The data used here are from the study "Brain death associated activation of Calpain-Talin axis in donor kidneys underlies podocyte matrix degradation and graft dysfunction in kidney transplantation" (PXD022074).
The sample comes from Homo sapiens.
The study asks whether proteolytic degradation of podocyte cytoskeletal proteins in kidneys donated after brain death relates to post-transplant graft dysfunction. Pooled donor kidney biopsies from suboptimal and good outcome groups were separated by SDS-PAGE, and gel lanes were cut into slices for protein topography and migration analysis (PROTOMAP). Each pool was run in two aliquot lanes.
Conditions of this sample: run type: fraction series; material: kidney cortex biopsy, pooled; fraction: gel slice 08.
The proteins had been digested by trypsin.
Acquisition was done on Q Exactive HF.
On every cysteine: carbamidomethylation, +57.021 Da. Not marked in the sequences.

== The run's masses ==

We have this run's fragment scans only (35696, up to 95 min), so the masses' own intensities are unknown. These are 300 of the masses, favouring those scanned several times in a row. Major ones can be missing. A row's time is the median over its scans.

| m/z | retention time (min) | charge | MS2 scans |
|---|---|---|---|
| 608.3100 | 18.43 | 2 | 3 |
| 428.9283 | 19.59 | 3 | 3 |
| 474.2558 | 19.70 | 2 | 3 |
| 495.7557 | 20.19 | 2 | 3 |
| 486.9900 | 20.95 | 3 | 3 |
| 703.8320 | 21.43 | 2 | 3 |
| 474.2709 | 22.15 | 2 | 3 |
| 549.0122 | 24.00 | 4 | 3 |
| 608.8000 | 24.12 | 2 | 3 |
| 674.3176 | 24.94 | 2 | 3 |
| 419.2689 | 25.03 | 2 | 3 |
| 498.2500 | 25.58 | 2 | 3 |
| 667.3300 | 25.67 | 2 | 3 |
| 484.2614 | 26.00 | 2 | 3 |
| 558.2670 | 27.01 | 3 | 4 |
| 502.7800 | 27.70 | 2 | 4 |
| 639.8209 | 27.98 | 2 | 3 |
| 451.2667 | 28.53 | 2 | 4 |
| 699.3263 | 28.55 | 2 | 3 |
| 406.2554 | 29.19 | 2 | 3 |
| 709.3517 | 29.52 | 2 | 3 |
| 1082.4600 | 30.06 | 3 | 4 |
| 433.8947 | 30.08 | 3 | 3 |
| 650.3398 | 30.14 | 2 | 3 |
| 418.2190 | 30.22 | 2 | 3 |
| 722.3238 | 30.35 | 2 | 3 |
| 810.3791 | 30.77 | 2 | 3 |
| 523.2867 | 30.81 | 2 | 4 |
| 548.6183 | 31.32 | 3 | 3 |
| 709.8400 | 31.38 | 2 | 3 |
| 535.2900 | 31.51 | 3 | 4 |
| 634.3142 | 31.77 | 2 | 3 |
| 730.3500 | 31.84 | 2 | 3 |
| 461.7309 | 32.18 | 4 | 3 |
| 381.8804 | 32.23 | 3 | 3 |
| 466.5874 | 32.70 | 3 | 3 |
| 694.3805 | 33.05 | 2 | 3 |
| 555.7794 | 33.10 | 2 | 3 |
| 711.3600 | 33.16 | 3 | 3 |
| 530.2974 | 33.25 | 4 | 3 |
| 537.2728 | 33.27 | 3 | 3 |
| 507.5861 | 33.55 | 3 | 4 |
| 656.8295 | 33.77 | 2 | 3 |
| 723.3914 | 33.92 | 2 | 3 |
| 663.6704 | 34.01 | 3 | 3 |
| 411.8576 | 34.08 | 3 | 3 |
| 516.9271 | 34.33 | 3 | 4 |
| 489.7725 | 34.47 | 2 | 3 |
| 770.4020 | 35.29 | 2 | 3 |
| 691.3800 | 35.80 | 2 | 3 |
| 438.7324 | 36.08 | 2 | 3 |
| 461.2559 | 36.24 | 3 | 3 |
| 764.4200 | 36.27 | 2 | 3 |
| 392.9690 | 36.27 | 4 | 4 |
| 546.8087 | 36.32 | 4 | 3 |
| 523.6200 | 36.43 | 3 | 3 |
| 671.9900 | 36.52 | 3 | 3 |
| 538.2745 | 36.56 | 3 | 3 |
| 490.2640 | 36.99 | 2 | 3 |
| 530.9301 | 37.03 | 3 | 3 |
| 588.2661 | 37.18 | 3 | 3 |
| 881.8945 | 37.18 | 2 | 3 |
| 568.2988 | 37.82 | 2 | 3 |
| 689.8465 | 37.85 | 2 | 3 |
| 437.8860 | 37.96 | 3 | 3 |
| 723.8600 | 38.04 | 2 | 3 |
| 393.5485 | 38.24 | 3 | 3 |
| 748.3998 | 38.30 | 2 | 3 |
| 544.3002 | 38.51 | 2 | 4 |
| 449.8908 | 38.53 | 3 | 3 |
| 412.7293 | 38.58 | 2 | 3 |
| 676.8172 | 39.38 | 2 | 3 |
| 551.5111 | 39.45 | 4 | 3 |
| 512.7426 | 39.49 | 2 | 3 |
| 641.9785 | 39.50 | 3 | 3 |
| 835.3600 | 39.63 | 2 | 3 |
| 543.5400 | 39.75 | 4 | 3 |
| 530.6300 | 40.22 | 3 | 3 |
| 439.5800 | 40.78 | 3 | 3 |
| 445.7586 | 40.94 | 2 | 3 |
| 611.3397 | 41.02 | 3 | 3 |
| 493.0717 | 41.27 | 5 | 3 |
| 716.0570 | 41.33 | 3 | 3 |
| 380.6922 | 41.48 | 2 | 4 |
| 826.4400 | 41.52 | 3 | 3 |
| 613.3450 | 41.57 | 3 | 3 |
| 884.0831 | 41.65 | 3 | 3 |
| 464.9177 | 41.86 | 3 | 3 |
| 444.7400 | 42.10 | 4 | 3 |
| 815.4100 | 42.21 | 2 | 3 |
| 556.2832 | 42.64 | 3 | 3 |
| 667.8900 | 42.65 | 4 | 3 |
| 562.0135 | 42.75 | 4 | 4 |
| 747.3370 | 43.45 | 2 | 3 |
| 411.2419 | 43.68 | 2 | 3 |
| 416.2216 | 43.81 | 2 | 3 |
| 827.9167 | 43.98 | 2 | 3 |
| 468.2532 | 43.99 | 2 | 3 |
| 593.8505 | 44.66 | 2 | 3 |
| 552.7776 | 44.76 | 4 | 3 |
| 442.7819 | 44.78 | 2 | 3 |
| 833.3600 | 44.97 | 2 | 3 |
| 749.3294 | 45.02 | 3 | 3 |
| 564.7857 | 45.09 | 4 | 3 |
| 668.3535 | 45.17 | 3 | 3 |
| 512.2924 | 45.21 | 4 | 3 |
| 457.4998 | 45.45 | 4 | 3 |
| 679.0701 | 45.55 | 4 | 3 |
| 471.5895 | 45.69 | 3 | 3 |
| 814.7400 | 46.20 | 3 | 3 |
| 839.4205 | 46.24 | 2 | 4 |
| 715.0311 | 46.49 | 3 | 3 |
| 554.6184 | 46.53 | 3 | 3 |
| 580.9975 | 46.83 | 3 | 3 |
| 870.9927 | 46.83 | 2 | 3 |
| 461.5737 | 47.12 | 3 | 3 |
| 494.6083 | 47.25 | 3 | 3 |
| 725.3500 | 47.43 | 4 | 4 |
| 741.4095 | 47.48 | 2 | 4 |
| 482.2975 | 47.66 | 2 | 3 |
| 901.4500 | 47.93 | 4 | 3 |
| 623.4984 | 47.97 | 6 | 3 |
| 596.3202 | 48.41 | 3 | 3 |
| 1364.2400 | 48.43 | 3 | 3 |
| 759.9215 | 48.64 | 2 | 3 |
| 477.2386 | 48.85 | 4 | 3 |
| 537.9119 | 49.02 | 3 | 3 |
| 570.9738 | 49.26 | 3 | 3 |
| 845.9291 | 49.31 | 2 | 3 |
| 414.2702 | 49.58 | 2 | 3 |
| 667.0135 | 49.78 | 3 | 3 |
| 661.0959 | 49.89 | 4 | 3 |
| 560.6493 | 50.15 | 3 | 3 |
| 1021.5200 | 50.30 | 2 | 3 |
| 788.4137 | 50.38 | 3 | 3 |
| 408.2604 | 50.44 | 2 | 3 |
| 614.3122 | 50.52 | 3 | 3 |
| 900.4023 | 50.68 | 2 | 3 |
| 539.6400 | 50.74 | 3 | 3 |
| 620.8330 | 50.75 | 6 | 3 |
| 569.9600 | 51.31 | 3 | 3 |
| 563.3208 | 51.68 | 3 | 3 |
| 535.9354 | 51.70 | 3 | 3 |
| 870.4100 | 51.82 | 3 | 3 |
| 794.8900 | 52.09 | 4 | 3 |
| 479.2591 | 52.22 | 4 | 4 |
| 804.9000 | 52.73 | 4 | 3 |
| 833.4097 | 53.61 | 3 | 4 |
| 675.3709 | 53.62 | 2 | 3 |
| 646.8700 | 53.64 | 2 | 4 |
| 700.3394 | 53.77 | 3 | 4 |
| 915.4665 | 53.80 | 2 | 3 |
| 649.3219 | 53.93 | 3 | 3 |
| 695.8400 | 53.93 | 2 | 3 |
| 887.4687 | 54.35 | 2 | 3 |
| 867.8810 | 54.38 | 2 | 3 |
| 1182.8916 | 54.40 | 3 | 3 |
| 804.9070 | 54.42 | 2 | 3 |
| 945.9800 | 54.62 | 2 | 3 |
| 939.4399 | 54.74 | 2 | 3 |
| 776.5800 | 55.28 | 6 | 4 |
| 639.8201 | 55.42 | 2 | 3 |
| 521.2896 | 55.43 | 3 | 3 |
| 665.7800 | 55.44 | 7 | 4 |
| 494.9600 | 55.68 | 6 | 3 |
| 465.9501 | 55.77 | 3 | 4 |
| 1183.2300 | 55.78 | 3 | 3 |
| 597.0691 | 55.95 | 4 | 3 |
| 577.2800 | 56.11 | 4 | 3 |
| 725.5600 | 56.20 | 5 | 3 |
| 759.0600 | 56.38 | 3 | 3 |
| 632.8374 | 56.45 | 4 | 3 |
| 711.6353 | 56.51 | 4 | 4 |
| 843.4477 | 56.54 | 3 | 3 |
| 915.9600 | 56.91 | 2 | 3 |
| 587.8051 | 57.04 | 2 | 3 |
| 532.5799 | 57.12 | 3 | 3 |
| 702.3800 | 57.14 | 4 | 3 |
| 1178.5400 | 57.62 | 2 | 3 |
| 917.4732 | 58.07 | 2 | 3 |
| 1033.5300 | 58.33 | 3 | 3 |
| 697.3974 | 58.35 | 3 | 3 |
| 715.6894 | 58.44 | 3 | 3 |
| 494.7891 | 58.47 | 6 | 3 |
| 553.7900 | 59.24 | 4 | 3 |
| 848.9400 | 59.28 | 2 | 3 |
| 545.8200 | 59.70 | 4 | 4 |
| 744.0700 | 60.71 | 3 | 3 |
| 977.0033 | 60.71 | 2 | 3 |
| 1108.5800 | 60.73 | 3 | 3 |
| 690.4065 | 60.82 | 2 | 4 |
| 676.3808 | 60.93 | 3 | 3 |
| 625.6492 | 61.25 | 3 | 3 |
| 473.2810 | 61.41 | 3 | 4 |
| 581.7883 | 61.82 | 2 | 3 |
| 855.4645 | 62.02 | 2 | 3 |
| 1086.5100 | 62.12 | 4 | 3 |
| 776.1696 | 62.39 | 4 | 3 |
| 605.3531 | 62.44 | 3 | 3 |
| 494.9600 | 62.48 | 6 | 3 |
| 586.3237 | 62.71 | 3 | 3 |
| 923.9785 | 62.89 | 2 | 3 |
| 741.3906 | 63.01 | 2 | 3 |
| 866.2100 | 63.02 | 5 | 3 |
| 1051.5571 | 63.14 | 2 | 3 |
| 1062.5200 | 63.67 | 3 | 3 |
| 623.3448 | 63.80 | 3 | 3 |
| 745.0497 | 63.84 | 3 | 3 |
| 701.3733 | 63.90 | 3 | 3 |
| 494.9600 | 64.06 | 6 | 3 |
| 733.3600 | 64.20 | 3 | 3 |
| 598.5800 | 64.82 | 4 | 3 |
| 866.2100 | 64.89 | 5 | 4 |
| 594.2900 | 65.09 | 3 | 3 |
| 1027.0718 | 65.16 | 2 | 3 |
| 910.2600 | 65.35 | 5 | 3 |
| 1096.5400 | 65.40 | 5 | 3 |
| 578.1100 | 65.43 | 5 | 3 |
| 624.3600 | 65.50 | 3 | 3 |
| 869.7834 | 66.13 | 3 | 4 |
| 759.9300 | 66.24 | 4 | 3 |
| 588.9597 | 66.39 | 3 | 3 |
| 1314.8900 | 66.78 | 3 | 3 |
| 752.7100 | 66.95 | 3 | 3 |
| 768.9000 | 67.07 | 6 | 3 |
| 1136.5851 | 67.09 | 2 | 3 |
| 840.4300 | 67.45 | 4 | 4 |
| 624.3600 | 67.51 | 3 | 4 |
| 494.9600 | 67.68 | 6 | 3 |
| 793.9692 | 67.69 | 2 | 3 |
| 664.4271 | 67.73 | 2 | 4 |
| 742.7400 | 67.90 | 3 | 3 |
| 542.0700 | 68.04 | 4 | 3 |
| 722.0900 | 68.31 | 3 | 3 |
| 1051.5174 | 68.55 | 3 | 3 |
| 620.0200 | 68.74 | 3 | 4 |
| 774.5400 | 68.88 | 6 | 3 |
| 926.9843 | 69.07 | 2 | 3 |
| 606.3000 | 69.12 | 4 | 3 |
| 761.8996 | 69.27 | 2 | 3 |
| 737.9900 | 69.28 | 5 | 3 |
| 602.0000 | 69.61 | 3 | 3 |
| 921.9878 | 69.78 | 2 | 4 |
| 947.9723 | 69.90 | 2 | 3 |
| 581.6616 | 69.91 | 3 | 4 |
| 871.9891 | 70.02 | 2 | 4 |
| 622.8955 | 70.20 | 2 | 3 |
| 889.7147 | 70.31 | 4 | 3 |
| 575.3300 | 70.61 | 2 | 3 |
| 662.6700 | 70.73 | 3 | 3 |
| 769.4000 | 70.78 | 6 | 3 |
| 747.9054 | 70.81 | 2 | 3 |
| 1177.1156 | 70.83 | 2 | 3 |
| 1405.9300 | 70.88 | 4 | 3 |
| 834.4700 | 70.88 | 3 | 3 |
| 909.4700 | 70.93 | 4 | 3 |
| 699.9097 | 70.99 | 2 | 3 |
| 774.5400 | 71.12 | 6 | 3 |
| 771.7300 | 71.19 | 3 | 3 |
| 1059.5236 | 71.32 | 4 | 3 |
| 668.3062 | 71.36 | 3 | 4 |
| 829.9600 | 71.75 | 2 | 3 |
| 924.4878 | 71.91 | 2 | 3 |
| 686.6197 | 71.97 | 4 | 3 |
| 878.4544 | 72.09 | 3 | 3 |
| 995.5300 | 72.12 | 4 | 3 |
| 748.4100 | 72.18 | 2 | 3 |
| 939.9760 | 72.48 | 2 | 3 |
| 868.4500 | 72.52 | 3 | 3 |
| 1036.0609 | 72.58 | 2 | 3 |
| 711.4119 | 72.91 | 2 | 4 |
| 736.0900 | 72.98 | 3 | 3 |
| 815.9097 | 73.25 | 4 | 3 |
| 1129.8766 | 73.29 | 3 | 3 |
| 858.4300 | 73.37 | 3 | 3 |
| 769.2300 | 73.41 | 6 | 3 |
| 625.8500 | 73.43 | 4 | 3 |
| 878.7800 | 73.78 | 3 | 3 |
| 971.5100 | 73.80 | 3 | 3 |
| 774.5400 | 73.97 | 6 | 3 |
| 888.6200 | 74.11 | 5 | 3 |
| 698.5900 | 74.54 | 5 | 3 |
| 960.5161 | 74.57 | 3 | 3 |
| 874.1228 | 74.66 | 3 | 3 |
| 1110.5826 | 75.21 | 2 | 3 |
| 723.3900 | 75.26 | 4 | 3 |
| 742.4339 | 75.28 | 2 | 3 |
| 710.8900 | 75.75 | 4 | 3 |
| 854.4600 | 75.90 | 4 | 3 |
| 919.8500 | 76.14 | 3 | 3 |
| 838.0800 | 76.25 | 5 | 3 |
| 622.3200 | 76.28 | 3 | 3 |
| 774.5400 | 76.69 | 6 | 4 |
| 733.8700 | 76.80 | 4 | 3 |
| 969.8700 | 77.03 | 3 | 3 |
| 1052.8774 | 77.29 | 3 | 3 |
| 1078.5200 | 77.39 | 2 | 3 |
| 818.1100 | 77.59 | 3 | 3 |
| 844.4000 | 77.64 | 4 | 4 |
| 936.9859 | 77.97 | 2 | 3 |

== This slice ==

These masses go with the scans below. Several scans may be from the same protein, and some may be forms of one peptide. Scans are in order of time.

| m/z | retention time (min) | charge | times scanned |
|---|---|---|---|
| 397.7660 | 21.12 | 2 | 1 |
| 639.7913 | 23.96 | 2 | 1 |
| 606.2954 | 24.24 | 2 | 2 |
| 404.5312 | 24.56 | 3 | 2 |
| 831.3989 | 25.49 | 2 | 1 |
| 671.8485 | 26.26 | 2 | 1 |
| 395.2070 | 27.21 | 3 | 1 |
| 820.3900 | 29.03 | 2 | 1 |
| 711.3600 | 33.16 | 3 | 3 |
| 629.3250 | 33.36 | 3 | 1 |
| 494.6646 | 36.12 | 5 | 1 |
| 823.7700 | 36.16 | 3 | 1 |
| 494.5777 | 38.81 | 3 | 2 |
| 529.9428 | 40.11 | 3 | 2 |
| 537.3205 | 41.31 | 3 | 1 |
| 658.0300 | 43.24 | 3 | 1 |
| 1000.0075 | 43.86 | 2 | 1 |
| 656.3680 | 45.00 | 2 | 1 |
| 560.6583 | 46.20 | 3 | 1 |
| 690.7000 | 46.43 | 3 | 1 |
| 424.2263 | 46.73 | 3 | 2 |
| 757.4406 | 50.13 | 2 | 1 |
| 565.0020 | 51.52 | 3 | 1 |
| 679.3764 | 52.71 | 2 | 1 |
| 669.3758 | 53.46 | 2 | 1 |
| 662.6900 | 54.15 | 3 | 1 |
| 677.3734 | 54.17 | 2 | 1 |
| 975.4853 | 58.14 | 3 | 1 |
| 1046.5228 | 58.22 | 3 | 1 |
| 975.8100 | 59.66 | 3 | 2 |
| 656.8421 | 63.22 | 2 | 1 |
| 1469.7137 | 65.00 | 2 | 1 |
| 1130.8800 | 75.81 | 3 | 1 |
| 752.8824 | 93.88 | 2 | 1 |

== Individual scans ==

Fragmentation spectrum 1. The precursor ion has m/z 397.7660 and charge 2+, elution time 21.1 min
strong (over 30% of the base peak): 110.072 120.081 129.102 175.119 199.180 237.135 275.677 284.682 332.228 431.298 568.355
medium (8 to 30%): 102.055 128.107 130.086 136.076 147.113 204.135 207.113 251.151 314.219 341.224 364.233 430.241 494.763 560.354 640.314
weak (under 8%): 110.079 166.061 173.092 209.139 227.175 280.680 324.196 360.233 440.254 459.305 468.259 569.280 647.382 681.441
Rank 1: LLHVKGK
Assignment confidence: secure
Other contenders: none in contention
Protein: Villin-1 (VIL1, P09327) (or a close relative)
Fragment matches:
| m/z | ion |
|---|---|
| 147.113 | y1 +K |
| 204.135 | y2 +G |
| 332.228 | y3 +K |
| 431.298 | y4 +V |
| 568.355 | y5 +H |
| 284.682 | y5^2 |
| 681.441 | y6 +L |
| 341.224 | y6^2 |
| 227.175 | b2 +LL |
| 364.233 | b3 +H |
| 129.102 | y1-H2O |
| 130.086 | y1-NH3 |
| 314.219 | y3-H2O |
| 199.180 | a2 |
| 209.139 | internal-HV-CO |
| 237.135 | internal-HV |
| 251.151 | internal-LH |
| 110.072 | Imm-H |

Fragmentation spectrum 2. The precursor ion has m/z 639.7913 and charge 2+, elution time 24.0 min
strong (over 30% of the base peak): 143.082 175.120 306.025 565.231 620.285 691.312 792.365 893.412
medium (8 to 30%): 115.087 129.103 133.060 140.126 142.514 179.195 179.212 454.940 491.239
Rank 1: AADQTTAEQGMR
Assignment confidence: secure
Other contenders: none in contention
Protein: Golgin subfamily A member 1 (GOLGA1, Q92805)
Fragment matches:
| m/z | ion |
|---|---|
| 175.120 | y1 +R |
| 491.239 | y4 +QGM |
| 620.285 | y5 +E |
| 691.312 | y6 +A |
| 792.365 | y7 +T |
| 893.412 | y8 +T |
| 143.082 | b2 +AA |
| 115.087 | a2 |

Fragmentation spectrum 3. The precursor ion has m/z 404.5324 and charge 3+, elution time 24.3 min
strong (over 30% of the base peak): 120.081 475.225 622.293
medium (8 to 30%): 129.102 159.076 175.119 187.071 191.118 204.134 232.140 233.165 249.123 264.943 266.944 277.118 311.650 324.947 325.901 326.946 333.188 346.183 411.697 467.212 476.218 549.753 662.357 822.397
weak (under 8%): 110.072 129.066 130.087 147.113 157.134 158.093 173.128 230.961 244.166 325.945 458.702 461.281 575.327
Rank 1: LFECSNKTGR
Assignment confidence: secure
Other contenders: none in contention
Protein: Villin-1 (VIL1, P09327)
Fragment matches:
| m/z | ion |
|---|---|
| 175.119 | y1 +R |
| 232.140 | y2 +G |
| 333.188 | y3 +T |
| 461.281 | y4 +K |
| 575.327 | y5 +N |
| 662.357 | y6 +S |
| 822.397 | y7 +C |
| 411.697 | y7^2 |
| 476.218 | y8^2 +E |
| 549.753 | y9^2 +F |
| 158.093 | y1-NH3 |
| 467.212 | y8-H2O^2 |
| 233.165 | a2 |
| 159.076 | internal-TG |
| 249.123 | internal-FE-CO |
| 277.118 | internal-FE |
| 120.081 | Imm-F |

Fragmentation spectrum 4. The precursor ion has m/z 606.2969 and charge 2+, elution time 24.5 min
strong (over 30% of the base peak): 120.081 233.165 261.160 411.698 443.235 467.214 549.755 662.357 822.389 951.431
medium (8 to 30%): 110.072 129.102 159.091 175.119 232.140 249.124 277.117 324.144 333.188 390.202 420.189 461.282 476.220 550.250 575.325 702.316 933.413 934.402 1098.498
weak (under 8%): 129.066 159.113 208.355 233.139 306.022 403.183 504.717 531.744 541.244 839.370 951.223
Same neutral mass as scan 3, in a different charge state and at about the same time. Shared peaks include that scan's y3, y4, y5, y6, y7, y7^2, y8^2 and y9^2.
Rank 1: LFECSNKTGR
Assignment confidence: secure
Other contenders: none in contention
Protein: Villin-1 (VIL1, P09327)
Fragment matches:
| m/z | ion |
|---|---|
| 175.119 | y1 +R |
| 232.140 | y2 +G |
| 333.188 | y3 +T |
| 461.282 | y4 +K |
| 575.325 | y5 +N |
| 662.357 | y6 +S |
| 822.389 | y7 +C |
| 411.698 | y7^2 |
| 951.431 | y8 +E |
| 476.220 | y8^2 |
| 1098.498 | y9 +F |
| 549.755 | y9^2 |
| 261.160 | b2 +LF |
| 390.202 | b3 +E |
| 403.183 | y7-NH3^2 |
| 933.413 | y8-H2O |
| 934.402 | y8-NH3 |
| 467.214 | y8-H2O^2 |
| 541.244 | y9-NH3^2 |
| 233.165 | a2 |
| 249.124 | internal-FE-CO |
| 277.117 | internal-FE |
| 120.081 | Imm-F |

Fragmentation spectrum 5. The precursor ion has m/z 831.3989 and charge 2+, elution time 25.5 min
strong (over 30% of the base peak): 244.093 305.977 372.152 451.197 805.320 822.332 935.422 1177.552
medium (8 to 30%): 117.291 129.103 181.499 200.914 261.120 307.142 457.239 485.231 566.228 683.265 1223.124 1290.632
Rank 1: GGEQINKIQQDSGCK
Assignment confidence: secure
Other contenders: none in contention
Protein: Far upstream element-binding protein 2 (KHSRP, Q92945)
Fragment matches:
| m/z | ion |
|---|---|
| 307.142 | y2 +CK |
| 451.197 | y4 +SG |
| 566.228 | y5 +D |
| 822.332 | y7 +QQ |
| 935.422 | y8 +I |
| 1177.552 | y10 +NK |
| 1290.632 | y11 +I |
| 244.093 | b3 +GGE |
| 372.152 | b4 +Q |
| 485.231 | b5 +I |
| 129.103 | y1-H2O |
| 805.320 | y7-NH3 |
| 457.239 | a5 |

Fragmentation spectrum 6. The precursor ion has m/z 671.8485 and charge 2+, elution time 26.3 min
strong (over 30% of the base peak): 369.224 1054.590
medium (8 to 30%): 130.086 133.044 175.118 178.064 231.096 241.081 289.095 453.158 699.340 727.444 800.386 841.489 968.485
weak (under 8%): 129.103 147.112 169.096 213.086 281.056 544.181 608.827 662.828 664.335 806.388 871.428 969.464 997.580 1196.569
Rank 1: CQGGVNPVREVK
Assignment confidence: secure
Other contenders: none in contention
Protein: Sortilin (SORT1, Q99523)
Fragment matches:
| m/z | ion |
|---|---|
| 147.112 | y1 +K |
| 727.444 | y6 |
| 841.489 | y7 +N |
| 997.580 | y9 +GV |
| 1054.590 | y10 +G |
| 289.095 | b2 +CQ |
| 968.485 | b9 |
| 1196.569 | b11 +EV |
| 129.103 | y1-H2O |
| 130.086 | y1-NH3 |
| 133.044 | a1 |

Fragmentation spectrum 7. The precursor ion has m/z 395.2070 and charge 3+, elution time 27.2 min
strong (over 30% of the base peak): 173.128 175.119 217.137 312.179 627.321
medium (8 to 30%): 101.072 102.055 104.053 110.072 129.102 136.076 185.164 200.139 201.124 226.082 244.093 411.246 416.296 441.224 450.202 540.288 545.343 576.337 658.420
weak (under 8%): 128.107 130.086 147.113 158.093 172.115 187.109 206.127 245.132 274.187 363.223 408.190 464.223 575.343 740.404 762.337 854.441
Rank 1: TVENLSVEHR
Assignment confidence: secure
Other contenders: none in contention
Protein: Espin (ESPN, B1AK53)
Fragment matches:
| m/z | ion |
|---|---|
| 175.119 | y1 +R |
| 312.179 | y2 +H |
| 441.224 | y3 +E |
| 540.288 | y4 +V |
| 627.321 | y5 +S |
| 740.404 | y6 +L |
| 854.441 | y7 +N |
| 201.124 | b2 +TV |
| 158.093 | y1-NH3 |
| 173.128 | a2 |
| 187.109 | internal-SV |
| 226.082 | internal-EN-H2O |
| 244.093 | internal-EN |
| 102.055 | Imm-E |
| 110.072 | Imm-H |

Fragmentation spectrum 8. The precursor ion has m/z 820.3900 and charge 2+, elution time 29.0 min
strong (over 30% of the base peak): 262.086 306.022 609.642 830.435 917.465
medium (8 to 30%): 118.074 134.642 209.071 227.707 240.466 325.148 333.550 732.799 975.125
Rank 1: CTSNFLSPEKQNSK
Assignment confidence: uncertain
Other contenders: none in contention
Protein: Sortilin (SORT1, Q99523), if the peptide is right
Fragment matches:
| m/z | ion |
|---|---|
| 830.435 | y7 |
| 917.465 | y8 +S |
| 262.086 | b2 +CT |

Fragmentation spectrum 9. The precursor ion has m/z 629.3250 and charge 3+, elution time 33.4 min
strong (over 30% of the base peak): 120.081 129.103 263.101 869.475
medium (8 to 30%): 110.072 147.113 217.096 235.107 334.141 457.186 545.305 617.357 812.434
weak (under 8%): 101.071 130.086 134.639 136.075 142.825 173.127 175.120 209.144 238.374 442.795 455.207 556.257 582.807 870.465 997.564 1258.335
Rank 1: FDATSMHVKPQVAAQQK
Assignment confidence: probable
Other contenders: none in contention
Protein: Villin-1 (VIL1, P09327)
Fragment matches:
| m/z | ion |
|---|---|
| 147.113 | y1 +K |
| 545.305 | y5 |
| 869.475 | y8 +PQV |
| 997.564 | y9 +K |
| 617.357 | y11^2 +HV |
| 812.434 | y15^2 |
| 263.101 | b2 +FD |
| 334.141 | b3 +A |
| 129.103 | y1-H2O |
| 130.086 | y1-NH3 |
| 235.107 | a2 |
| 455.207 | internal-SMHV |
| 457.186 | internal-TSMH |
| 101.071 | Imm-Q |
| 110.072 | Imm-H |
| 120.081 | Imm-F |

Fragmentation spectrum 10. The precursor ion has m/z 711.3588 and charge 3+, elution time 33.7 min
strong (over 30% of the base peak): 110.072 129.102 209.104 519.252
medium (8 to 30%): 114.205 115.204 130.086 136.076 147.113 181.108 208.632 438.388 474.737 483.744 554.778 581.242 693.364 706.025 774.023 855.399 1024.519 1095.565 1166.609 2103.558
Rank 1: HANEEEKKAAATTAQEYLK
Assignment confidence: probable
Other contenders: none in contention
Protein: Villin-1 (VIL1, P09327)
Fragment matches:
| m/z | ion |
|---|---|
| 147.113 | y1 +K |
| 1024.519 | y9 |
| 1095.565 | y10 +A |
| 1166.609 | y11 +A |
| 209.104 | b2 +HA |
| 581.242 | b5 +NEE |
| 483.744 | b8^2 +EKK |
| 519.252 | b9^2 +A |
| 554.778 | b10^2 +A |
| 855.399 | b16^2 |
| 129.102 | y1-H2O |
| 130.086 | y1-NH3 |
| 474.737 | b8-H2O^2 |
| 181.108 | a2 |
| 110.072 | Imm-H |
| 136.076 | Imm-Y |

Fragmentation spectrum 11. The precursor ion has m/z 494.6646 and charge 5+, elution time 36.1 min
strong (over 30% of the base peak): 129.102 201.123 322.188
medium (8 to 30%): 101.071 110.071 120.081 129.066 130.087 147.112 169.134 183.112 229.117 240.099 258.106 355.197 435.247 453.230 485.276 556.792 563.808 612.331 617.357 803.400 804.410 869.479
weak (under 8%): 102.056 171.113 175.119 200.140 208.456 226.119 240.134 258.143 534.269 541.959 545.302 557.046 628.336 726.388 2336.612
Relative to scan 9, this peptide measures about 583.33 Da heavier. The peaks in common include that scan's y1, y5, y8 and y11^2.
Rank 1: VEQVKFDATSMHVKPQVAAQQK
Assignment confidence: probable
Other contenders: none in contention
Protein: Villin-1 (VIL1, P09327)
Fragment matches:
| m/z | ion |
|---|---|
| 147.112 | y1 +K |
| 545.302 | y5 |
| 869.479 | y8 +PQV |
| 435.247 | y8^2 |
| 617.357 | y11^2 +HVK |
| 726.388 | y13^2 +SM |
| 541.959 | y15^3 +AT |
| 229.117 | b2 +VE |
| 534.269 | b14^3 |
| 129.102 | y1-H2O |
| 130.087 | y1-NH3 |
| 258.143 | y2-NH3 |
| 201.123 | a2 |
| 101.071 | Imm-Q |
| 102.056 | Imm-E |
| 110.071 | Imm-H |
| 120.081 | Imm-F |

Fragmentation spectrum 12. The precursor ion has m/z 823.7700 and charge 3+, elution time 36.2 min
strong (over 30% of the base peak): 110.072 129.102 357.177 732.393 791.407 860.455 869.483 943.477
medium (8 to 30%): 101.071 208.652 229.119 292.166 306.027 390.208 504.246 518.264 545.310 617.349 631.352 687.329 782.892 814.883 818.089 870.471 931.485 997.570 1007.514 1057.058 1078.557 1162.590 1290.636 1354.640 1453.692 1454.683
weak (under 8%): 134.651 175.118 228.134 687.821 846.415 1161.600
Same neutral mass as scan 11, in a different charge state and at about the same time. Shared peaks include scan 11's b2, y5, y8 and y11^2.
Rank 1: VEQVKFDATSMHVKPQVAAQQK
Assignment confidence: probable
Other contenders: none in contention
Protein: Villin-1 (VIL1, P09327)
Fragment matches:
| m/z | ion |
|---|---|
| 545.310 | y5 |
| 869.483 | y8 +PQV |
| 997.570 | y9 +K |
| 617.349 | y11^2 +HV |
| 943.477 | y17^2 |
| 1007.514 | y18^2 +K |
| 1057.058 | y19^2 +V |
| 229.119 | b2 +VE |
| 357.177 | b3 +Q |
| 687.329 | b12^2 |
| 129.102 | y1-H2O |
| 1454.683 | b13-H2O |
| 818.089 | prec-NH3^3 |
| 101.071 | Imm-Q |
| 110.072 | Imm-H |

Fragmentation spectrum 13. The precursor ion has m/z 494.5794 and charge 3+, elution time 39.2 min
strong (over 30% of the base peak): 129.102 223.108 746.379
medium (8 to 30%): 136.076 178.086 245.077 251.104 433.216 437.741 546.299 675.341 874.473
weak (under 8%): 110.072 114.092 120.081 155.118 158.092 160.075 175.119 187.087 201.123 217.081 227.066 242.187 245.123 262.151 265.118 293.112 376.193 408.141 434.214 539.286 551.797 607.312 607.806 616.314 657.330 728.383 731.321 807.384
Rank 1: SYEDLKAELGNSR
Assignment confidence: secure
Other contenders: none in contention
Protein: Villin-1 (VIL1, P09327)
Fragment matches:
| m/z | ion |
|---|---|
| 175.119 | y1 +R |
| 262.151 | y2 +S |
| 376.193 | y3 +N |
| 433.216 | y4 +G |
| 546.299 | y5 +L |
| 675.341 | y6 +E |
| 746.379 | y7 +A |
| 874.473 | y8 +K |
| 437.741 | y8^2 |
| 551.797 | y10^2 +DL |
| 616.314 | y11^2 +E |
| 251.104 | b2 +SY |
| 807.384 | b7 |
| 158.092 | y1-NH3 |
| 245.123 | y2-NH3 |
| 657.330 | y6-H2O |
| 607.312 | y11-H2O^2 |
| 607.806 | y11-NH3^2 |
| 223.108 | a2 |
| 217.081 | internal-ED-CO |
| 227.066 | internal-ED-H2O |
| 242.187 | internal-LK |
| 245.077 | internal-ED |
| 265.118 | internal-YE-CO |
| 293.112 | internal-YE |
| 408.141 | internal-YED |
| 136.076 | Imm-Y |

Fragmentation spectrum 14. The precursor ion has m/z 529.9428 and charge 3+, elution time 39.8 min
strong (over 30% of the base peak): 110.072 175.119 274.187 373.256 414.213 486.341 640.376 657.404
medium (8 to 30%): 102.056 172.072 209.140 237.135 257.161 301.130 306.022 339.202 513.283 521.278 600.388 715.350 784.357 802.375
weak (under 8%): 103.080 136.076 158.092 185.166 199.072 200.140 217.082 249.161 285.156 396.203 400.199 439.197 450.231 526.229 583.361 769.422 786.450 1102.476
Rank 1: LYHVSDSEGNLVVR
Assignment confidence: secure
Other contenders: none in contention
Protein: Villin-1 (VIL1, P09327)
Fragment matches:
| m/z | ion |
|---|---|
| 175.119 | y1 +R |
| 274.187 | y2 +V |
| 373.256 | y3 +V |
| 486.341 | y4 +L |
| 600.388 | y5 +N |
| 657.404 | y6 +G |
| 786.450 | y7 +E |
| 414.213 | b3 +LYH |
| 513.283 | b4 +V |
| 715.350 | b6 +SD |
| 802.375 | b7 +S |
| 1102.476 | b10 +EGN |
| 158.092 | y1-NH3 |
| 257.161 | y2-NH3 |
| 583.361 | y5-NH3 |
| 640.376 | y6-NH3 |
| 769.422 | y7-NH3 |
| 396.203 | b3-H2O |
| 784.357 | b7-H2O |
| 249.161 | a2 |
| 172.072 | internal-GN |
| 199.072 | internal-SE-H2O |
| 209.140 | internal-HV-CO |
| 217.082 | internal-SE |
| 237.135 | internal-HV |
| 285.156 | internal-GNL |
| 301.130 | internal-YH |
| 400.199 | internal-YHV |
| 439.197 | internal-HVSD |
| 102.056 | Imm-E |
| 110.072 | Imm-H |
| 136.076 | Imm-Y |

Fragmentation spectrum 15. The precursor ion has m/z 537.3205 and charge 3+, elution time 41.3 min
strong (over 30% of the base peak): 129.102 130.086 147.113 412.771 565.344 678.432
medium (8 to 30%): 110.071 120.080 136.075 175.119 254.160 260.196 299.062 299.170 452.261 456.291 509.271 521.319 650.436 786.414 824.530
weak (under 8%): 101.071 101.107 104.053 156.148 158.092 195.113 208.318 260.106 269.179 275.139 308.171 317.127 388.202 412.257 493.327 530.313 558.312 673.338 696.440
Rank 1: KMQGILDPRPTIIK
Assignment confidence: probable
Other contenders: none in contention
Protein: Gephyrin (GPHN, Q9NQX3)
Fragment matches:
| m/z | ion |
|---|---|
| 147.113 | y1 +K |
| 260.196 | y2 +I |
| 824.530 | y7 |
| 412.771 | y7^2 |
| 388.202 | b3 +KMQ |
| 558.312 | b5 +GI |
| 786.414 | b7 +LD |
| 129.102 | y1-H2O |
| 130.086 | y1-NH3 |
| 101.107 | a1 |
| 530.313 | a5 |
| 254.160 | internal-PR |
| 260.106 | internal-MQ |
| 299.170 | internal-QGI |
| 317.127 | internal-MQG |
| 412.257 | internal-QGIL |
| 452.261 | internal-PRPT |
| 565.344 | internal-PRPTI |
| 678.432 | internal-PRPTII |
| 101.071 | Imm-Q |
| 104.053 | Imm-M |

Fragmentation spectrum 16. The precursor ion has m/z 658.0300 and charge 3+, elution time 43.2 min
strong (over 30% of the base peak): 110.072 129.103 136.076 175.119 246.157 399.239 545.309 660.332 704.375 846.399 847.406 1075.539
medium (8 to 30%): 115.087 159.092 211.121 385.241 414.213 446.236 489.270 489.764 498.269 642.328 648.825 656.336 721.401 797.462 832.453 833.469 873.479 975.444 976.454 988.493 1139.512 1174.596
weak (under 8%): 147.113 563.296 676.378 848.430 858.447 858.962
Rank 1: AALKLYHVSDSEGNLVVR with an M+1 precursor
Assignment confidence: probable
Other contenders: none in contention
Protein: Villin-1 (VIL1, P09327)
Fragment matches:
| m/z | ion |
|---|---|
| 175.119 | y1 +R |
| 873.479 | y8 |
| 988.493 | y9 +D |
| 1075.539 | y10 +S |
| 1174.596 | y11 +V |
| 656.336 | y12^2 +H |
| 858.447 | y15^2 +KLY |
| 797.462 | b7 |
| 399.239 | b7^2 |
| 648.825 | b12-H2O^2 |
| 115.087 | a2 |
| 414.213 | internal-LYH |
| 110.072 | Imm-H |
| 136.076 | Imm-Y |

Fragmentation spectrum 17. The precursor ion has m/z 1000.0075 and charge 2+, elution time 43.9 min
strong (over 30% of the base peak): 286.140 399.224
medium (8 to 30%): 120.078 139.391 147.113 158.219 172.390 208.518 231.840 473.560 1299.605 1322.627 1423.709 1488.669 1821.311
Rank 1: ADVIITSGGVSM(+15.99)GEKDYLK
Assignment confidence: uncertain
Other contenders: none in contention
Protein: Gephyrin (GPHN, Q9NQX3), if the peptide is right
Fragment matches:
| m/z | ion |
|---|---|
| 147.113 | y1 +K |
| 1299.605 | y12 |
| 286.140 | b3 +ADV |
| 399.224 | b4 +I |
| 1423.709 | y14-CH4SO |

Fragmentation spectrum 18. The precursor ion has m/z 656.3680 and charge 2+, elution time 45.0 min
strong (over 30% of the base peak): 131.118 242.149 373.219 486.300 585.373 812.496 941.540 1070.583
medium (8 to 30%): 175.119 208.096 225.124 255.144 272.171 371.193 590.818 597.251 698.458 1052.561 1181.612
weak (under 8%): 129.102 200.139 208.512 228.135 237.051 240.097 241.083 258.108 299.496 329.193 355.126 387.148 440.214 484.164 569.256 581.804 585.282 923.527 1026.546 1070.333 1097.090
Rank 1: LQEENLVITPR
Assignment confidence: secure
Other contenders: none in contention
Protein: Villin-1 (VIL1, P09327)
Fragment matches:
| m/z | ion |
|---|---|
| 175.119 | y1 +R |
| 272.171 | y2 +P |
| 373.219 | y3 +T |
| 486.300 | y4 +I |
| 585.373 | y5 +V |
| 698.458 | y6 +L |
| 812.496 | y7 +N |
| 941.540 | y8 +E |
| 1070.583 | y9 +E |
| 242.149 | b2 +LQ |
| 371.193 | b3 +E |
| 255.144 | y2-NH3 |
| 923.527 | y8-H2O |
| 1052.561 | y9-H2O |
| 1181.612 | y10-NH3 |
| 590.818 | y10-H2O^2 |
| 225.124 | b2-NH3 |
| 597.251 | b5-NH3 |
| 200.139 | internal-NL-CO |
| 228.135 | internal-NL |
| 240.097 | internal-QE-H2O |
| 258.108 | internal-QE |
| 387.148 | internal-QEE |

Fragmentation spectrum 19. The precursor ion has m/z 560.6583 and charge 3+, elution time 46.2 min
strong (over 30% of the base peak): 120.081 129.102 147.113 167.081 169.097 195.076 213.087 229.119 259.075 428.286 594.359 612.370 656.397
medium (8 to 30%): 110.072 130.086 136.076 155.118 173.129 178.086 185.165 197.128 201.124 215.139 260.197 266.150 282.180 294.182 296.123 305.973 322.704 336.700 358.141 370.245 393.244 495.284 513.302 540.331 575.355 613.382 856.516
Rank 1: ELKAAVPDTVVEPALK
Assignment confidence: probable
Other contenders: none in contention
Protein: Villin-1 (VIL1, P09327)
Fragment matches:
| m/z | ion |
|---|---|
| 147.113 | y1 +K |
| 260.197 | y2 +L |
| 428.286 | y4 +PA |
| 656.397 | y6 +VE |
| 856.516 | y8 +TV |
| 513.302 | b5 |
| 612.370 | b6 +V |
| 129.102 | y1-H2O |
| 130.086 | y1-NH3 |
| 594.359 | b6-H2O |
| 215.139 | a2 |
| 282.180 | internal-PAL |
| 370.245 | internal-KAAV |

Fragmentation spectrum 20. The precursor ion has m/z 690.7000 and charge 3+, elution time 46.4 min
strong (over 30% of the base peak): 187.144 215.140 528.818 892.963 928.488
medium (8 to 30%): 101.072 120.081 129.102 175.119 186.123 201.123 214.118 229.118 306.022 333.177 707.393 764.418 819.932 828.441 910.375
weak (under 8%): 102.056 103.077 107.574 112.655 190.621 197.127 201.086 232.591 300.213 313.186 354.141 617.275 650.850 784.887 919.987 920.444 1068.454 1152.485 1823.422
Rank 1: TLAEQNLEDTRQQLLAAR
Assignment confidence: probable
Other contenders: none in contention
Protein: Golgin subfamily A member 1 (GOLGA1, Q92805)
Fragment matches:
| m/z | ion |
|---|---|
| 175.119 | y1 +R |
| 528.818 | y9^2 |
| 650.850 | y11^2 +ED |
| 707.393 | y12^2 +L |
| 764.418 | y13^2 +N |
| 828.441 | y14^2 +Q |
| 892.963 | y15^2 +E |
| 928.488 | y16^2 +A |
| 215.140 | b2 +TL |
| 819.932 | y14-NH3^2 |
| 919.987 | y16-NH3^2 |
| 197.127 | b2-H2O |
| 187.144 | a2 |
| 201.086 | internal-AE |
| 101.072 | Imm-Q |
| 102.056 | Imm-E |

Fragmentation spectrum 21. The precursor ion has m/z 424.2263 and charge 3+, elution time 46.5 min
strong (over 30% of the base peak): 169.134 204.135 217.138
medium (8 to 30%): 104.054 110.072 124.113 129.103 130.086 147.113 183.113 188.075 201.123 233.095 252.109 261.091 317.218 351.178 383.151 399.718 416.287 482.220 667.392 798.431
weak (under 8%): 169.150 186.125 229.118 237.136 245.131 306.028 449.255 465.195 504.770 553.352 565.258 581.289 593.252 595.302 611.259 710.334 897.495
Rank 1: LMEVMNHVLGK
Assignment confidence: secure
Other contenders: none in contention
Protein: Villin-1 (VIL1, P09327)
Fragment matches:
| m/z | ion |
|---|---|
| 147.113 | y1 +K |
| 204.135 | y2 +G |
| 317.218 | y3 +L |
| 416.287 | y4 +V |
| 553.352 | y5 +H |
| 667.392 | y6 +N |
| 798.431 | y7 +M |
| 399.718 | y7^2 |
| 897.495 | y8 +V |
| 449.255 | y8^2 |
| 245.131 | b2 +LM |
| 129.103 | y1-H2O |
| 130.086 | y1-NH3 |
| 186.125 | y2-H2O |
| 504.770 | y9-H2O^2 |
| 217.138 | a2 |
| 201.123 | internal-EV-CO |
| 229.118 | internal-EV |
| 233.095 | internal-ME-CO |
| 237.136 | internal-HV |
| 252.109 | internal-NH |
| 261.091 | internal-ME |
| 351.178 | internal-NHV |
| 383.151 | internal-MNH |
| 482.220 | internal-VMNH |
| 104.054 | Imm-M |
| 110.072 | Imm-H |

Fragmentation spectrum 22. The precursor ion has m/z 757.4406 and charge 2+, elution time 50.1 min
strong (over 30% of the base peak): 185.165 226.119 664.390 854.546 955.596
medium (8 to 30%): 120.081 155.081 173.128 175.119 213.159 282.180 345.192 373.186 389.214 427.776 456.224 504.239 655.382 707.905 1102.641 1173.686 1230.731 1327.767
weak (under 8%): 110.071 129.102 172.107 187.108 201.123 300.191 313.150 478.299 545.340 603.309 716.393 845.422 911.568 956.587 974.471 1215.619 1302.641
Rank 1: VSPGAFTPLVKLER
Assignment confidence: secure
Other contenders: none in contention
Protein: Decorin (DCN, P07585)
Fragment matches:
| m/z | ion |
|---|---|
| 175.119 | y1 +R |
| 545.340 | y4 +KLE |
| 854.546 | y7 +PLV |
| 427.776 | y7^2 |
| 955.596 | y8 +T |
| 478.299 | y8^2 |
| 1173.686 | y10 +AF |
| 1230.731 | y11 +G |
| 1327.767 | y12 +P |
| 664.390 | y12^2 |
| 707.905 | y13^2 +S |
| 187.108 | b2 +VS |
| 655.382 | y12-H2O^2 |
| 155.081 | internal-PG |
| 226.119 | internal-PGA |
| 313.150 | internal-SPGA |
| 373.186 | internal-PGAF |
| 120.081 | Imm-F |
Probably co-isolated: LVSIGAEEIVDGNAK, charge 2, m/z 757.91; its peaks: b2 213.159, b3 300.191, y4 389.214, y5 504.239, y6 603.309, y7 716.393, y9 974.471, y12 1215.619

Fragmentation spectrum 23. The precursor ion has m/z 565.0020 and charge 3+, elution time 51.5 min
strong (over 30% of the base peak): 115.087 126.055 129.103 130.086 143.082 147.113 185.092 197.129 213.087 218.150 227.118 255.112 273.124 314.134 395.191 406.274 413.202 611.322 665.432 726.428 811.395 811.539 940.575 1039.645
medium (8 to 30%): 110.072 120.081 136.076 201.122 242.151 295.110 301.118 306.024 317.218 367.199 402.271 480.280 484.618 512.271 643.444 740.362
Rank 1: AAVPDTVVEPALKAALK
Assignment confidence: secure
Other contenders: none in contention
Protein: Villin-1 (VIL1, P09327)
Fragment matches:
| m/z | ion |
|---|---|
| 147.113 | y1 +K |
| 402.271 | y4 +AAL |
| 643.444 | y6 +LK |
| 811.539 | y8 +PA |
| 406.274 | y8^2 |
| 940.575 | y9 +E |
| 1039.645 | y10 +V |
| 726.428 | y14^2 |
| 484.618 | y14^3 |
| 143.082 | b2 +AA |
| 242.151 | b3 +V |
| 129.103 | y1-H2O |
| 130.086 | y1-NH3 |
| 115.087 | a2 |
| 314.134 | internal-PDT |
| 413.202 | internal-VPDT |
| 512.271 | internal-PDTVV |

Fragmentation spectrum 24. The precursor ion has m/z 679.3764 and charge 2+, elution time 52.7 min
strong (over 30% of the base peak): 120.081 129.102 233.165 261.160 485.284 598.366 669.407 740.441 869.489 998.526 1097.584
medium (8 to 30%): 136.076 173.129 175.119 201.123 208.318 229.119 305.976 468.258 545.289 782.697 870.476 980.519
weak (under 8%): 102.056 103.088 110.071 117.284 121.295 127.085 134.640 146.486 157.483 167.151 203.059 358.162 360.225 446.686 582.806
Rank 1: FLVEEAALPAAAR
Assignment confidence: secure
Other contenders: none in contention
Protein: Espin (ESPN, B1AK53)
Fragment matches:
| m/z | ion |
|---|---|
| 175.119 | y1 +R |
| 485.284 | y5 |
| 598.366 | y6 +L |
| 669.407 | y7 +A |
| 740.441 | y8 +A |
| 869.489 | y9 +E |
| 998.526 | y10 +E |
| 1097.584 | y11 +V |
| 261.160 | b2 +FL |
| 360.225 | b3 +V |
| 468.258 | y5-NH3 |
| 980.519 | y10-H2O |
| 233.165 | a2 |
| 201.123 | internal-VE-CO |
| 229.119 | internal-VE |
| 358.162 | internal-VEE |
| 102.056 | Imm-E |
| 120.081 | Imm-F |

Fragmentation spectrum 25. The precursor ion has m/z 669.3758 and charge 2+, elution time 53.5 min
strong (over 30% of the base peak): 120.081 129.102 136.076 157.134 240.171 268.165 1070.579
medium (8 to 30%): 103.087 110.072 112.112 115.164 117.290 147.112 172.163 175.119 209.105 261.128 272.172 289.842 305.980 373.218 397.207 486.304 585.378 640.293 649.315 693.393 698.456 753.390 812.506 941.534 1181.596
Compared with scan 18, the neutral mass is about 26.02 Da heavier. Recurring here: that scan's y2, y3, y4, y5, y6, y7, y8 and y9. Shifted by that mass: that scan's b2 to 268.165, b3 to 397.207.
Rank 1: (+26.02)-LQEENLVITPR
Assignment confidence: probable
Other contenders: none in contention
Protein: Villin-1 (VIL1, P09327)
Fragment matches:
| m/z | ion |
|---|---|
| 175.119 | y1 +R |
| 272.172 | y2 +P |
| 373.218 | y3 +T |
| 486.304 | y4 +I |
| 585.378 | y5 +V |
| 698.456 | y6 +L |
| 812.506 | y7 +N |
| 941.534 | y8 +E |
| 1070.579 | y9 +E |
| 268.165 | b2 +(+26.02)-LQ |
| 397.207 | b3 +E |
| 640.293 | b5 +EN |
| 753.390 | b6 +L |
| 1181.596 | y10-NH3 |
| 112.112 | a1 |
| 240.171 | a2 |

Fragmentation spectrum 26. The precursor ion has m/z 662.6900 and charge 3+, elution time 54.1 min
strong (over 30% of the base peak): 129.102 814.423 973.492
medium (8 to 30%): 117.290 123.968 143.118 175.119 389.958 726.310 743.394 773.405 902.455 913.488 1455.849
Rank 1: TLKAEEAAVVAEQEDLLR with an M+1 precursor
Assignment confidence: probable
Other contenders: none in contention
Protein: Golgin subfamily A member 1 (GOLGA1, Q92805)
Fragment matches:
| m/z | ion |
|---|---|
| 175.119 | y1 +R |
| 773.405 | y6 |
| 902.455 | y7 +E |
| 973.492 | y8 +A |
| 743.394 | b7 |
| 814.423 | b8 +A |
| 913.488 | b9 +V |

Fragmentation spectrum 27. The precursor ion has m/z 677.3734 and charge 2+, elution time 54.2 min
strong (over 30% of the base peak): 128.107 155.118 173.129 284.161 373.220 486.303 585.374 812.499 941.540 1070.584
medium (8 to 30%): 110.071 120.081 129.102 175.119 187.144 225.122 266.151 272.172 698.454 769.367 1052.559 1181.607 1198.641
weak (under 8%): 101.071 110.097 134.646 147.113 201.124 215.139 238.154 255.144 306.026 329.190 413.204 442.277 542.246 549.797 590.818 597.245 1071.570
Against scan 18, the neutral mass is about 42.01 Da heavier. Recurring here: that scan's y2, y3, y4, y5, y6, y7, y8 and y9. Moved by the same mass: that scan's b2 to 284.161, b3 to 413.204.
Rank 1: (+42.01)-LQEENLVITPR
Assignment confidence: probable
Other contenders: none in contention
Protein: Villin-1 (VIL1, P09327)
Fragment matches:
| m/z | ion |
|---|---|
| 175.119 | y1 +R |
| 272.172 | y2 +P |
| 373.220 | y3 +T |
| 486.303 | y4 +I |
| 585.374 | y5 +V |
| 698.454 | y6 +L |
| 812.499 | y7 +N |
| 941.540 | y8 +E |
| 1070.584 | y9 +E |
| 1198.641 | y10 +Q |
| 284.161 | b2 +(+42.01)-LQ |
| 413.204 | b3 +E |
| 542.246 | b4 +E |
| 769.367 | b6 +NL |
| 255.144 | y2-NH3 |
| 1181.607 | y10-NH3 |
| 590.818 | y10-H2O^2 |
| 266.151 | b2-H2O |
| 128.107 | a1 |
| 187.144 | internal-IT-CO |
| 215.139 | internal-IT |
| 101.071 | Imm-Q |

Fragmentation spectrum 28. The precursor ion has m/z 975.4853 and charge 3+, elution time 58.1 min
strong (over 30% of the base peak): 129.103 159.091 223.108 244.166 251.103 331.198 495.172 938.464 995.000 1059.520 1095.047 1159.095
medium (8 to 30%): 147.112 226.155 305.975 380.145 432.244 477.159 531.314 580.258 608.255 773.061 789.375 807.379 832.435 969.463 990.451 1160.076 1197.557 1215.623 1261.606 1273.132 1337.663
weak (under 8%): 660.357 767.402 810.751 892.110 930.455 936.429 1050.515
Relative to scan 13, the neutral mass is about 1442.72 Da heavier. Shared peaks include scan 13's b2 and b7. Moved by the same mass, divided by the ion's charge: scan 13's y8^2 to 1159.095 (y21^2 here), y10^2 to 1273.132 (y23^2 here), y11^2 to 1337.663 (y24^2 here).
Rank 1: SYEDLKAELGNSRDWSQITAEVTSPK
Assignment confidence: secure
Other contenders: none in contention
Protein: Villin-1 (VIL1, P09327)
Fragment matches:
| m/z | ion |
|---|---|
| 147.112 | y1 +K |
| 244.166 | y2 +P |
| 331.198 | y3 +S |
| 432.244 | y4 +T |
| 531.314 | y5 +V |
| 660.357 | y6 +E |
| 832.435 | y8 +TA |
| 938.464 | y17^2 |
| 995.000 | y18^2 +L |
| 1059.520 | y19^2 +E |
| 1095.047 | y20^2 +A |
| 1159.095 | y21^2 +K |
| 1215.623 | y22^2 +L |
| 1273.132 | y23^2 +D |
| 1337.663 | y24^2 +E |
| 892.110 | y24^3 |
| 251.103 | b2 +SY |
| 380.145 | b3 +E |
| 495.172 | b4 +D |
| 608.255 | b5 +L |
| 807.379 | b7 +KA |
| 936.429 | b8 +E |
| 990.451 | b17^2 |
| 1197.557 | b21^2 |
| 129.103 | y1-H2O |
| 226.155 | y2-H2O |
| 1050.515 | y19-H2O^2 |
| 477.159 | b4-H2O |
| 789.375 | b7-H2O |
| 223.108 | a2 |
| 580.258 | a5 |
| 969.463 | prec-H2O^3 |
| 159.091 | Imm-W |

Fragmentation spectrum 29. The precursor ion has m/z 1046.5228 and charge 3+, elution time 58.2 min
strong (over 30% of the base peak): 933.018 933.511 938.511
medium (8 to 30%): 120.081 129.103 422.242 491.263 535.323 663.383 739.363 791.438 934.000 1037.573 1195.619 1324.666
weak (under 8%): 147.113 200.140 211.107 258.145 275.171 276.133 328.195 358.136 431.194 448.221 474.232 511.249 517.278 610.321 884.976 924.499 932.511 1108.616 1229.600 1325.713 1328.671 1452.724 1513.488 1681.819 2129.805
Rank 1: AKQYPPSTQVEVQNDGAESAVFQQLFQK
Assignment confidence: secure
Other contenders: none in contention
Protein: Villin-1 (VIL1, P09327)
Fragment matches:
| m/z | ion |
|---|---|
| 147.113 | y1 +K |
| 275.171 | y2 +Q |
| 422.242 | y3 +F |
| 535.323 | y4 +L |
| 663.383 | y5 +Q |
| 791.438 | y6 +Q |
| 938.511 | y7 +F |
| 1037.573 | y8 +V |
| 1108.616 | y9 +A |
| 1324.666 | y11 +ES |
| 1452.724 | y13 +GA |
| 1681.819 | y15 +ND |
| 200.140 | b2 +AK |
| 328.195 | b3 +Q |
| 491.263 | b4 +Y |
| 1229.600 | b11 |
| 1328.671 | b12 +V |
| 129.103 | y1-H2O |
| 258.145 | y2-NH3 |
| 474.232 | b4-NH3 |
| 276.133 | internal-FQ |
| 358.136 | internal-QND |
| 511.249 | internal-PPSTQ |
| 517.278 | internal-KQYP |
| 610.321 | internal-PPSTQV |
| 120.081 | Imm-F |

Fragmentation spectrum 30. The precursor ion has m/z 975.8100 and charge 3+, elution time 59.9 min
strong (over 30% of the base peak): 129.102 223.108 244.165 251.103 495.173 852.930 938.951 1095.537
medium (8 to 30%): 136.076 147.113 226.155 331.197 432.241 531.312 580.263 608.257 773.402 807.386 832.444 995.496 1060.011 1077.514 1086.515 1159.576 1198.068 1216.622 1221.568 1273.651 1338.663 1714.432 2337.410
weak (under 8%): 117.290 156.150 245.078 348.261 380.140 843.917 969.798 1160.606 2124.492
Relative to scan 28, the neutral mass is about 0.97 Da heavier. Recurring here: scan 28's b5, b7, y1, y2, y3, y4, y5 and y8. Shifted by that mass, divided by the ion's charge: that scan's b21^2 to 1198.068, y17^2 to 938.951, y18^2 to 995.496, y19^2 to 1060.011, y20^2 to 1095.537.
Rank 1: SYEDLKAELGN(+0.98)SRDWSQITAEVTSPK
Assignment confidence: secure
Other contenders: none in contention
Protein: Villin-1 (VIL1, P09327)
Fragment matches:
| m/z | ion |
|---|---|
| 147.113 | y1 +K |
| 244.165 | y2 +P |
| 331.197 | y3 +S |
| 432.241 | y4 +T |
| 531.312 | y5 +V |
| 832.444 | y8 +TAE |
| 1160.606 | y11 +SQI |
| 852.930 | y15^2 |
| 938.951 | y17^2 +GN(+0.98) |
| 995.496 | y18^2 +L |
| 1060.011 | y19^2 +E |
| 1095.537 | y20^2 +A |
| 1159.576 | y21^2 +K |
| 1273.651 | y23^2 +DL |
| 251.103 | b2 +SY |
| 380.140 | b3 +E |
| 495.173 | b4 +D |
| 608.257 | b5 +L |
| 807.386 | b7 +KA |
| 1221.568 | b11 |
| 1198.068 | b21^2 |
| 129.102 | y1-H2O |
| 226.155 | y2-H2O |
| 843.917 | y15-H2O^2 |
| 1086.515 | y20-H2O^2 |
| 223.108 | a2 |
| 580.263 | a5 |
| 969.798 | prec-H2O^3 |
| 245.078 | internal-ED |
| 136.076 | Imm-Y |

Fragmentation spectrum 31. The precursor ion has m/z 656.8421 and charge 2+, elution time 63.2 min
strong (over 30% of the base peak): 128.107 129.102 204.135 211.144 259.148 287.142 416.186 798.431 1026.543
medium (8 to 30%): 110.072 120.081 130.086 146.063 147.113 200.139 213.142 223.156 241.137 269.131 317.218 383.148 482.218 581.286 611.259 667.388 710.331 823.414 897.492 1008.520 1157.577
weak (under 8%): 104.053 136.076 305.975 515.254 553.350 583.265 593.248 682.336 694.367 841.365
Compared with scan 21, this peptide measures about 42.01 Da heavier. Shared peaks include that scan's y1, y2, y3, y5, y6, y7 and y8. Moved by the same mass: that scan's b2 to 287.142.
Rank 1: (+42.01)-LMEVMNHVLGK
Assignment confidence: favoured
Other contenders: none in contention
Protein: Villin-1 (VIL1, P09327), if the peptide is right
Fragment matches:
| m/z | ion |
|---|---|
| 147.113 | y1 +K |
| 204.135 | y2 +G |
| 317.218 | y3 +L |
| 553.350 | y5 +HV |
| 667.388 | y6 +N |
| 798.431 | y7 +M |
| 897.492 | y8 +V |
| 1026.543 | y9 +E |
| 1157.577 | y10 +M |
| 287.142 | b2 +(+42.01)-LM |
| 416.186 | b3 +E |
| 515.254 | b4 +V |
| 129.102 | y1-H2O |
| 130.086 | y1-NH3 |
| 1008.520 | y9-H2O |
| 269.131 | b2-H2O |
| 128.107 | a1 |
| 259.148 | a2 |
| 383.148 | internal-MNH |
| 482.218 | internal-VMNH |
| 104.053 | Imm-M |
| 110.072 | Imm-H |

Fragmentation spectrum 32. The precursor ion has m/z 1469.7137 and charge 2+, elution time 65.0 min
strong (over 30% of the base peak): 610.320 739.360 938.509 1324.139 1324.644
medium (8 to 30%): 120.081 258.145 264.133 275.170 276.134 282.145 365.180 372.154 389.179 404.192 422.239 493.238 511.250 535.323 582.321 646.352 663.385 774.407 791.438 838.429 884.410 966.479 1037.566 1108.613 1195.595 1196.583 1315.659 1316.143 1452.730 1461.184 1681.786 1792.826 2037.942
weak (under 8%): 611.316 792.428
Against scan 29, the neutral mass is about 199.13 Da lighter. Recurring here: scan 29's y4, y5, y6, y7, y8, y9, y13 and y15.
Rank 1: QYPPSTQVEVQNDGAESAVFQQLFQK
Assignment confidence: probable
Other contenders: none in contention
Protein: Villin-1 (VIL1, P09327)
Fragment matches:
| m/z | ion |
|---|---|
| 275.170 | y2 +QK |
| 422.239 | y3 +F |
| 535.323 | y4 +L |
| 663.385 | y5 +Q |
| 791.438 | y6 +Q |
| 938.509 | y7 +F |
| 1037.566 | y8 +V |
| 1108.613 | y9 +A |
| 1452.730 | y13 |
| 1681.786 | y15 +ND |
| 1324.139 | y24^2 |
| 389.179 | b3 +QYP |
| 258.145 | y2-NH3 |
| 646.352 | y5-NH3 |
| 774.407 | y6-NH3 |
| 1792.826 | y16-NH3 |
| 1315.659 | y24-NH3^2 |
| 372.154 | b3-NH3 |
| 884.410 | b8-NH3 |
| 264.133 | a2 |
| 1461.184 | prec-NH3^2 |
| 276.134 | internal-FQ |
| 282.145 | internal-PPS |
| 404.192 | internal-FQQ |
| 511.250 | internal-PPSTQ |
| 610.320 | internal-PPSTQV |
| 120.081 | Imm-F |
| 1324.644 | y24^2+i |

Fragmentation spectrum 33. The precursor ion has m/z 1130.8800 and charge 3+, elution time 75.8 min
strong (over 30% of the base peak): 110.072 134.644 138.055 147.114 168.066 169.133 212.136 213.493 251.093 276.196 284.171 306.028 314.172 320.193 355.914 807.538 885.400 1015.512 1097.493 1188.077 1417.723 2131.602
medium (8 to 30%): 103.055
Rank 1: IEAMQM(+15.99)VPVPSSTFGSFFDGDCYIILAIHK with an M+1 precursor
Assignment confidence: outside chance
Other contenders: IEAM(+15.99)QMVPVPSSTFGSFFDGDCYIILAIHK with an M+1 precursor - outside chance; IEAMQMVP(+15.99)VPSSTFGSFFDGDCYIILAIHK with an M+1 precursor - outside chance
Protein: Villin-1 (VIL1, P09327), if the peptide is right
Fragment matches (best match):
| m/z | ion |
|---|---|
| 147.114 | y1 +K |
| 284.171 | y2 +H |
| 807.538 | y7 |
| 1417.723 | y12 |
| 1188.077 | y21^2 |
| 314.172 | b3 +IEA |
| 1015.512 | b9 |
| 110.072 | Imm-H |

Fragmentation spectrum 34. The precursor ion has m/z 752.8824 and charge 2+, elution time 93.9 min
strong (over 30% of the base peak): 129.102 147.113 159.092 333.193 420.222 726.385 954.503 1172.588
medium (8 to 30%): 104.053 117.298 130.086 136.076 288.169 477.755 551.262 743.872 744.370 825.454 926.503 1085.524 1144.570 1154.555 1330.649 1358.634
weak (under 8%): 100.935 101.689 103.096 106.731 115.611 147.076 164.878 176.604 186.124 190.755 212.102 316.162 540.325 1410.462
Rank 1: RNVVAGEVEMSWK
Assignment confidence: secure
Other contenders: none in contention
Protein: Villin-1 (VIL1, P09327)
Fragment matches:
| m/z | ion |
|---|---|
| 147.113 | y1 +K |
| 333.193 | y2 +W |
| 420.222 | y3 +S |
| 551.262 | y4 +M |
| 540.325 | b5 |
| 726.385 | b7 +GE |
| 825.454 | b8 +V |
| 954.503 | b9 +E |
| 477.755 | b9^2 |
| 1085.524 | b10 +M |
| 1172.588 | b11 +S |
| 1358.634 | b12 +W |
| 129.102 | y1-H2O |
| 130.086 | y1-NH3 |
| 316.162 | y2-NH3 |
| 1330.649 | y12-H2O |
| 1154.555 | b11-H2O |
| 926.503 | a9 |
| 1144.570 | a11 |
| 743.872 | prec-H2O^2 |
| 744.370 | prec-NH3^2 |
| 104.053 | Imm-M |
| 159.092 | Imm-W |

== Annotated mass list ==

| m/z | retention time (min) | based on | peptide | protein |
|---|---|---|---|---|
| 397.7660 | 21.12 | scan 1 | LLHVKGK | VIL1 (or a close relative) |
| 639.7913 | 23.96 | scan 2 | AADQTTAEQGMR | GOLGA1 |
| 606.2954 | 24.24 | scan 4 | LFECSNKTGR | VIL1 |
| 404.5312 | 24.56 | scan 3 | LFECSNKTGR | VIL1 |
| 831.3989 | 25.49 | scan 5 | GGEQINKIQQDSGCK | KHSRP |
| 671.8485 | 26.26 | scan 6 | CQGGVNPVREVK | SORT1 |
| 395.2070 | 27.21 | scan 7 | TVENLSVEHR | ESPN |
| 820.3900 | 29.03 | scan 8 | CTSNFLSPEKQNSK (uncertain) | SORT1, if the peptide is right |
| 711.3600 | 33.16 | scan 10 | HANEEEKKAAATTAQEYLK | VIL1 |
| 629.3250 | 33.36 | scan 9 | FDATSMHVKPQVAAQQK | VIL1 |
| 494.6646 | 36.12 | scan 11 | VEQVKFDATSMHVKPQVAAQQK | VIL1 |
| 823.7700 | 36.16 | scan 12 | VEQVKFDATSMHVKPQVAAQQK | VIL1 |
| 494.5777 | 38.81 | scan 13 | SYEDLKAELGNSR | VIL1 |
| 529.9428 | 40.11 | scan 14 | LYHVSDSEGNLVVR | VIL1 |
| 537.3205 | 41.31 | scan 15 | KMQGILDPRPTIIK | GPHN |
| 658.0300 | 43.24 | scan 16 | AALKLYHVSDSEGNLVVR with an M+1 precursor | VIL1 |
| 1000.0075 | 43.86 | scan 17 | ADVIITSGGVSM(+15.99)GEKDYLK (uncertain) | GPHN, if the peptide is right |
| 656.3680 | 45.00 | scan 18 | LQEENLVITPR | VIL1 |
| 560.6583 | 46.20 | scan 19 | ELKAAVPDTVVEPALK | VIL1 |
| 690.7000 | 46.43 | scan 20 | TLAEQNLEDTRQQLLAAR | GOLGA1 |
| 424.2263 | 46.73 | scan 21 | LMEVMNHVLGK | VIL1 |
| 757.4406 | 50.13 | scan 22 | VSPGAFTPLVKLER | DCN |
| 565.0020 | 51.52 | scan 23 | AAVPDTVVEPALKAALK | VIL1 |
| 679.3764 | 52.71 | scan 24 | FLVEEAALPAAAR | ESPN |
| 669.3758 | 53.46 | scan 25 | (+26.02)-LQEENLVITPR | VIL1 |
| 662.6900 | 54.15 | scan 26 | TLKAEEAAVVAEQEDLLR with an M+1 precursor | GOLGA1 |
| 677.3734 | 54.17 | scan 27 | (+42.01)-LQEENLVITPR | VIL1 |
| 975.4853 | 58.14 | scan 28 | SYEDLKAELGNSRDWSQITAEVTSPK | VIL1 |
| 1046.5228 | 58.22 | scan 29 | AKQYPPSTQVEVQNDGAESAVFQQLFQK | VIL1 |
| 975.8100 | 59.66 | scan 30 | SYEDLKAELGN(+0.98)SRDWSQITAEVTSPK | VIL1 |
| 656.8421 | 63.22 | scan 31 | (+42.01)-LMEVMNHVLGK (uncertain) | VIL1, if the peptide is right |
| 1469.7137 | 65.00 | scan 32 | QYPPSTQVEVQNDGAESAVFQQLFQK | VIL1 |
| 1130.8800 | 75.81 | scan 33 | IEAMQM(+15.99)VPVPSSTFGSFFDGDCYIILAIHK with an M+1 precursor (only a guess) | VIL1, if the peptide is right |
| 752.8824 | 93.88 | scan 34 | RNVVAGEVEMSWK | VIL1 |

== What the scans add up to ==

- Scans 1, 3, 4, 9, 10, 11, 12, 13, 14, 16, 18, 19, 21, 23, 25, 27, 28, 29, 30, 32 and 34: 16 peptides of Villin-1 (VIL1, P09327). These scans cover residues 139-158, 222-232, 235-268, 321-348, 370-391, 610-630, 665-683 and 724-749 of its 827 residues. 1 of the peptides could also come from a close relative. Scans 31 and 33 may belong here too.
- Scans 2, 20 and 26: 3 peptides of Golgin subfamily A member 1 (GOLGA1, Q92805). These scans cover residues 325-342, 427-438 and 554-571 of its 767 residues.
- Scans 7 and 24: 2 peptides of Espin (ESPN, B1AK53). These scans cover residues 54-66 and 326-335 of its 854 residues.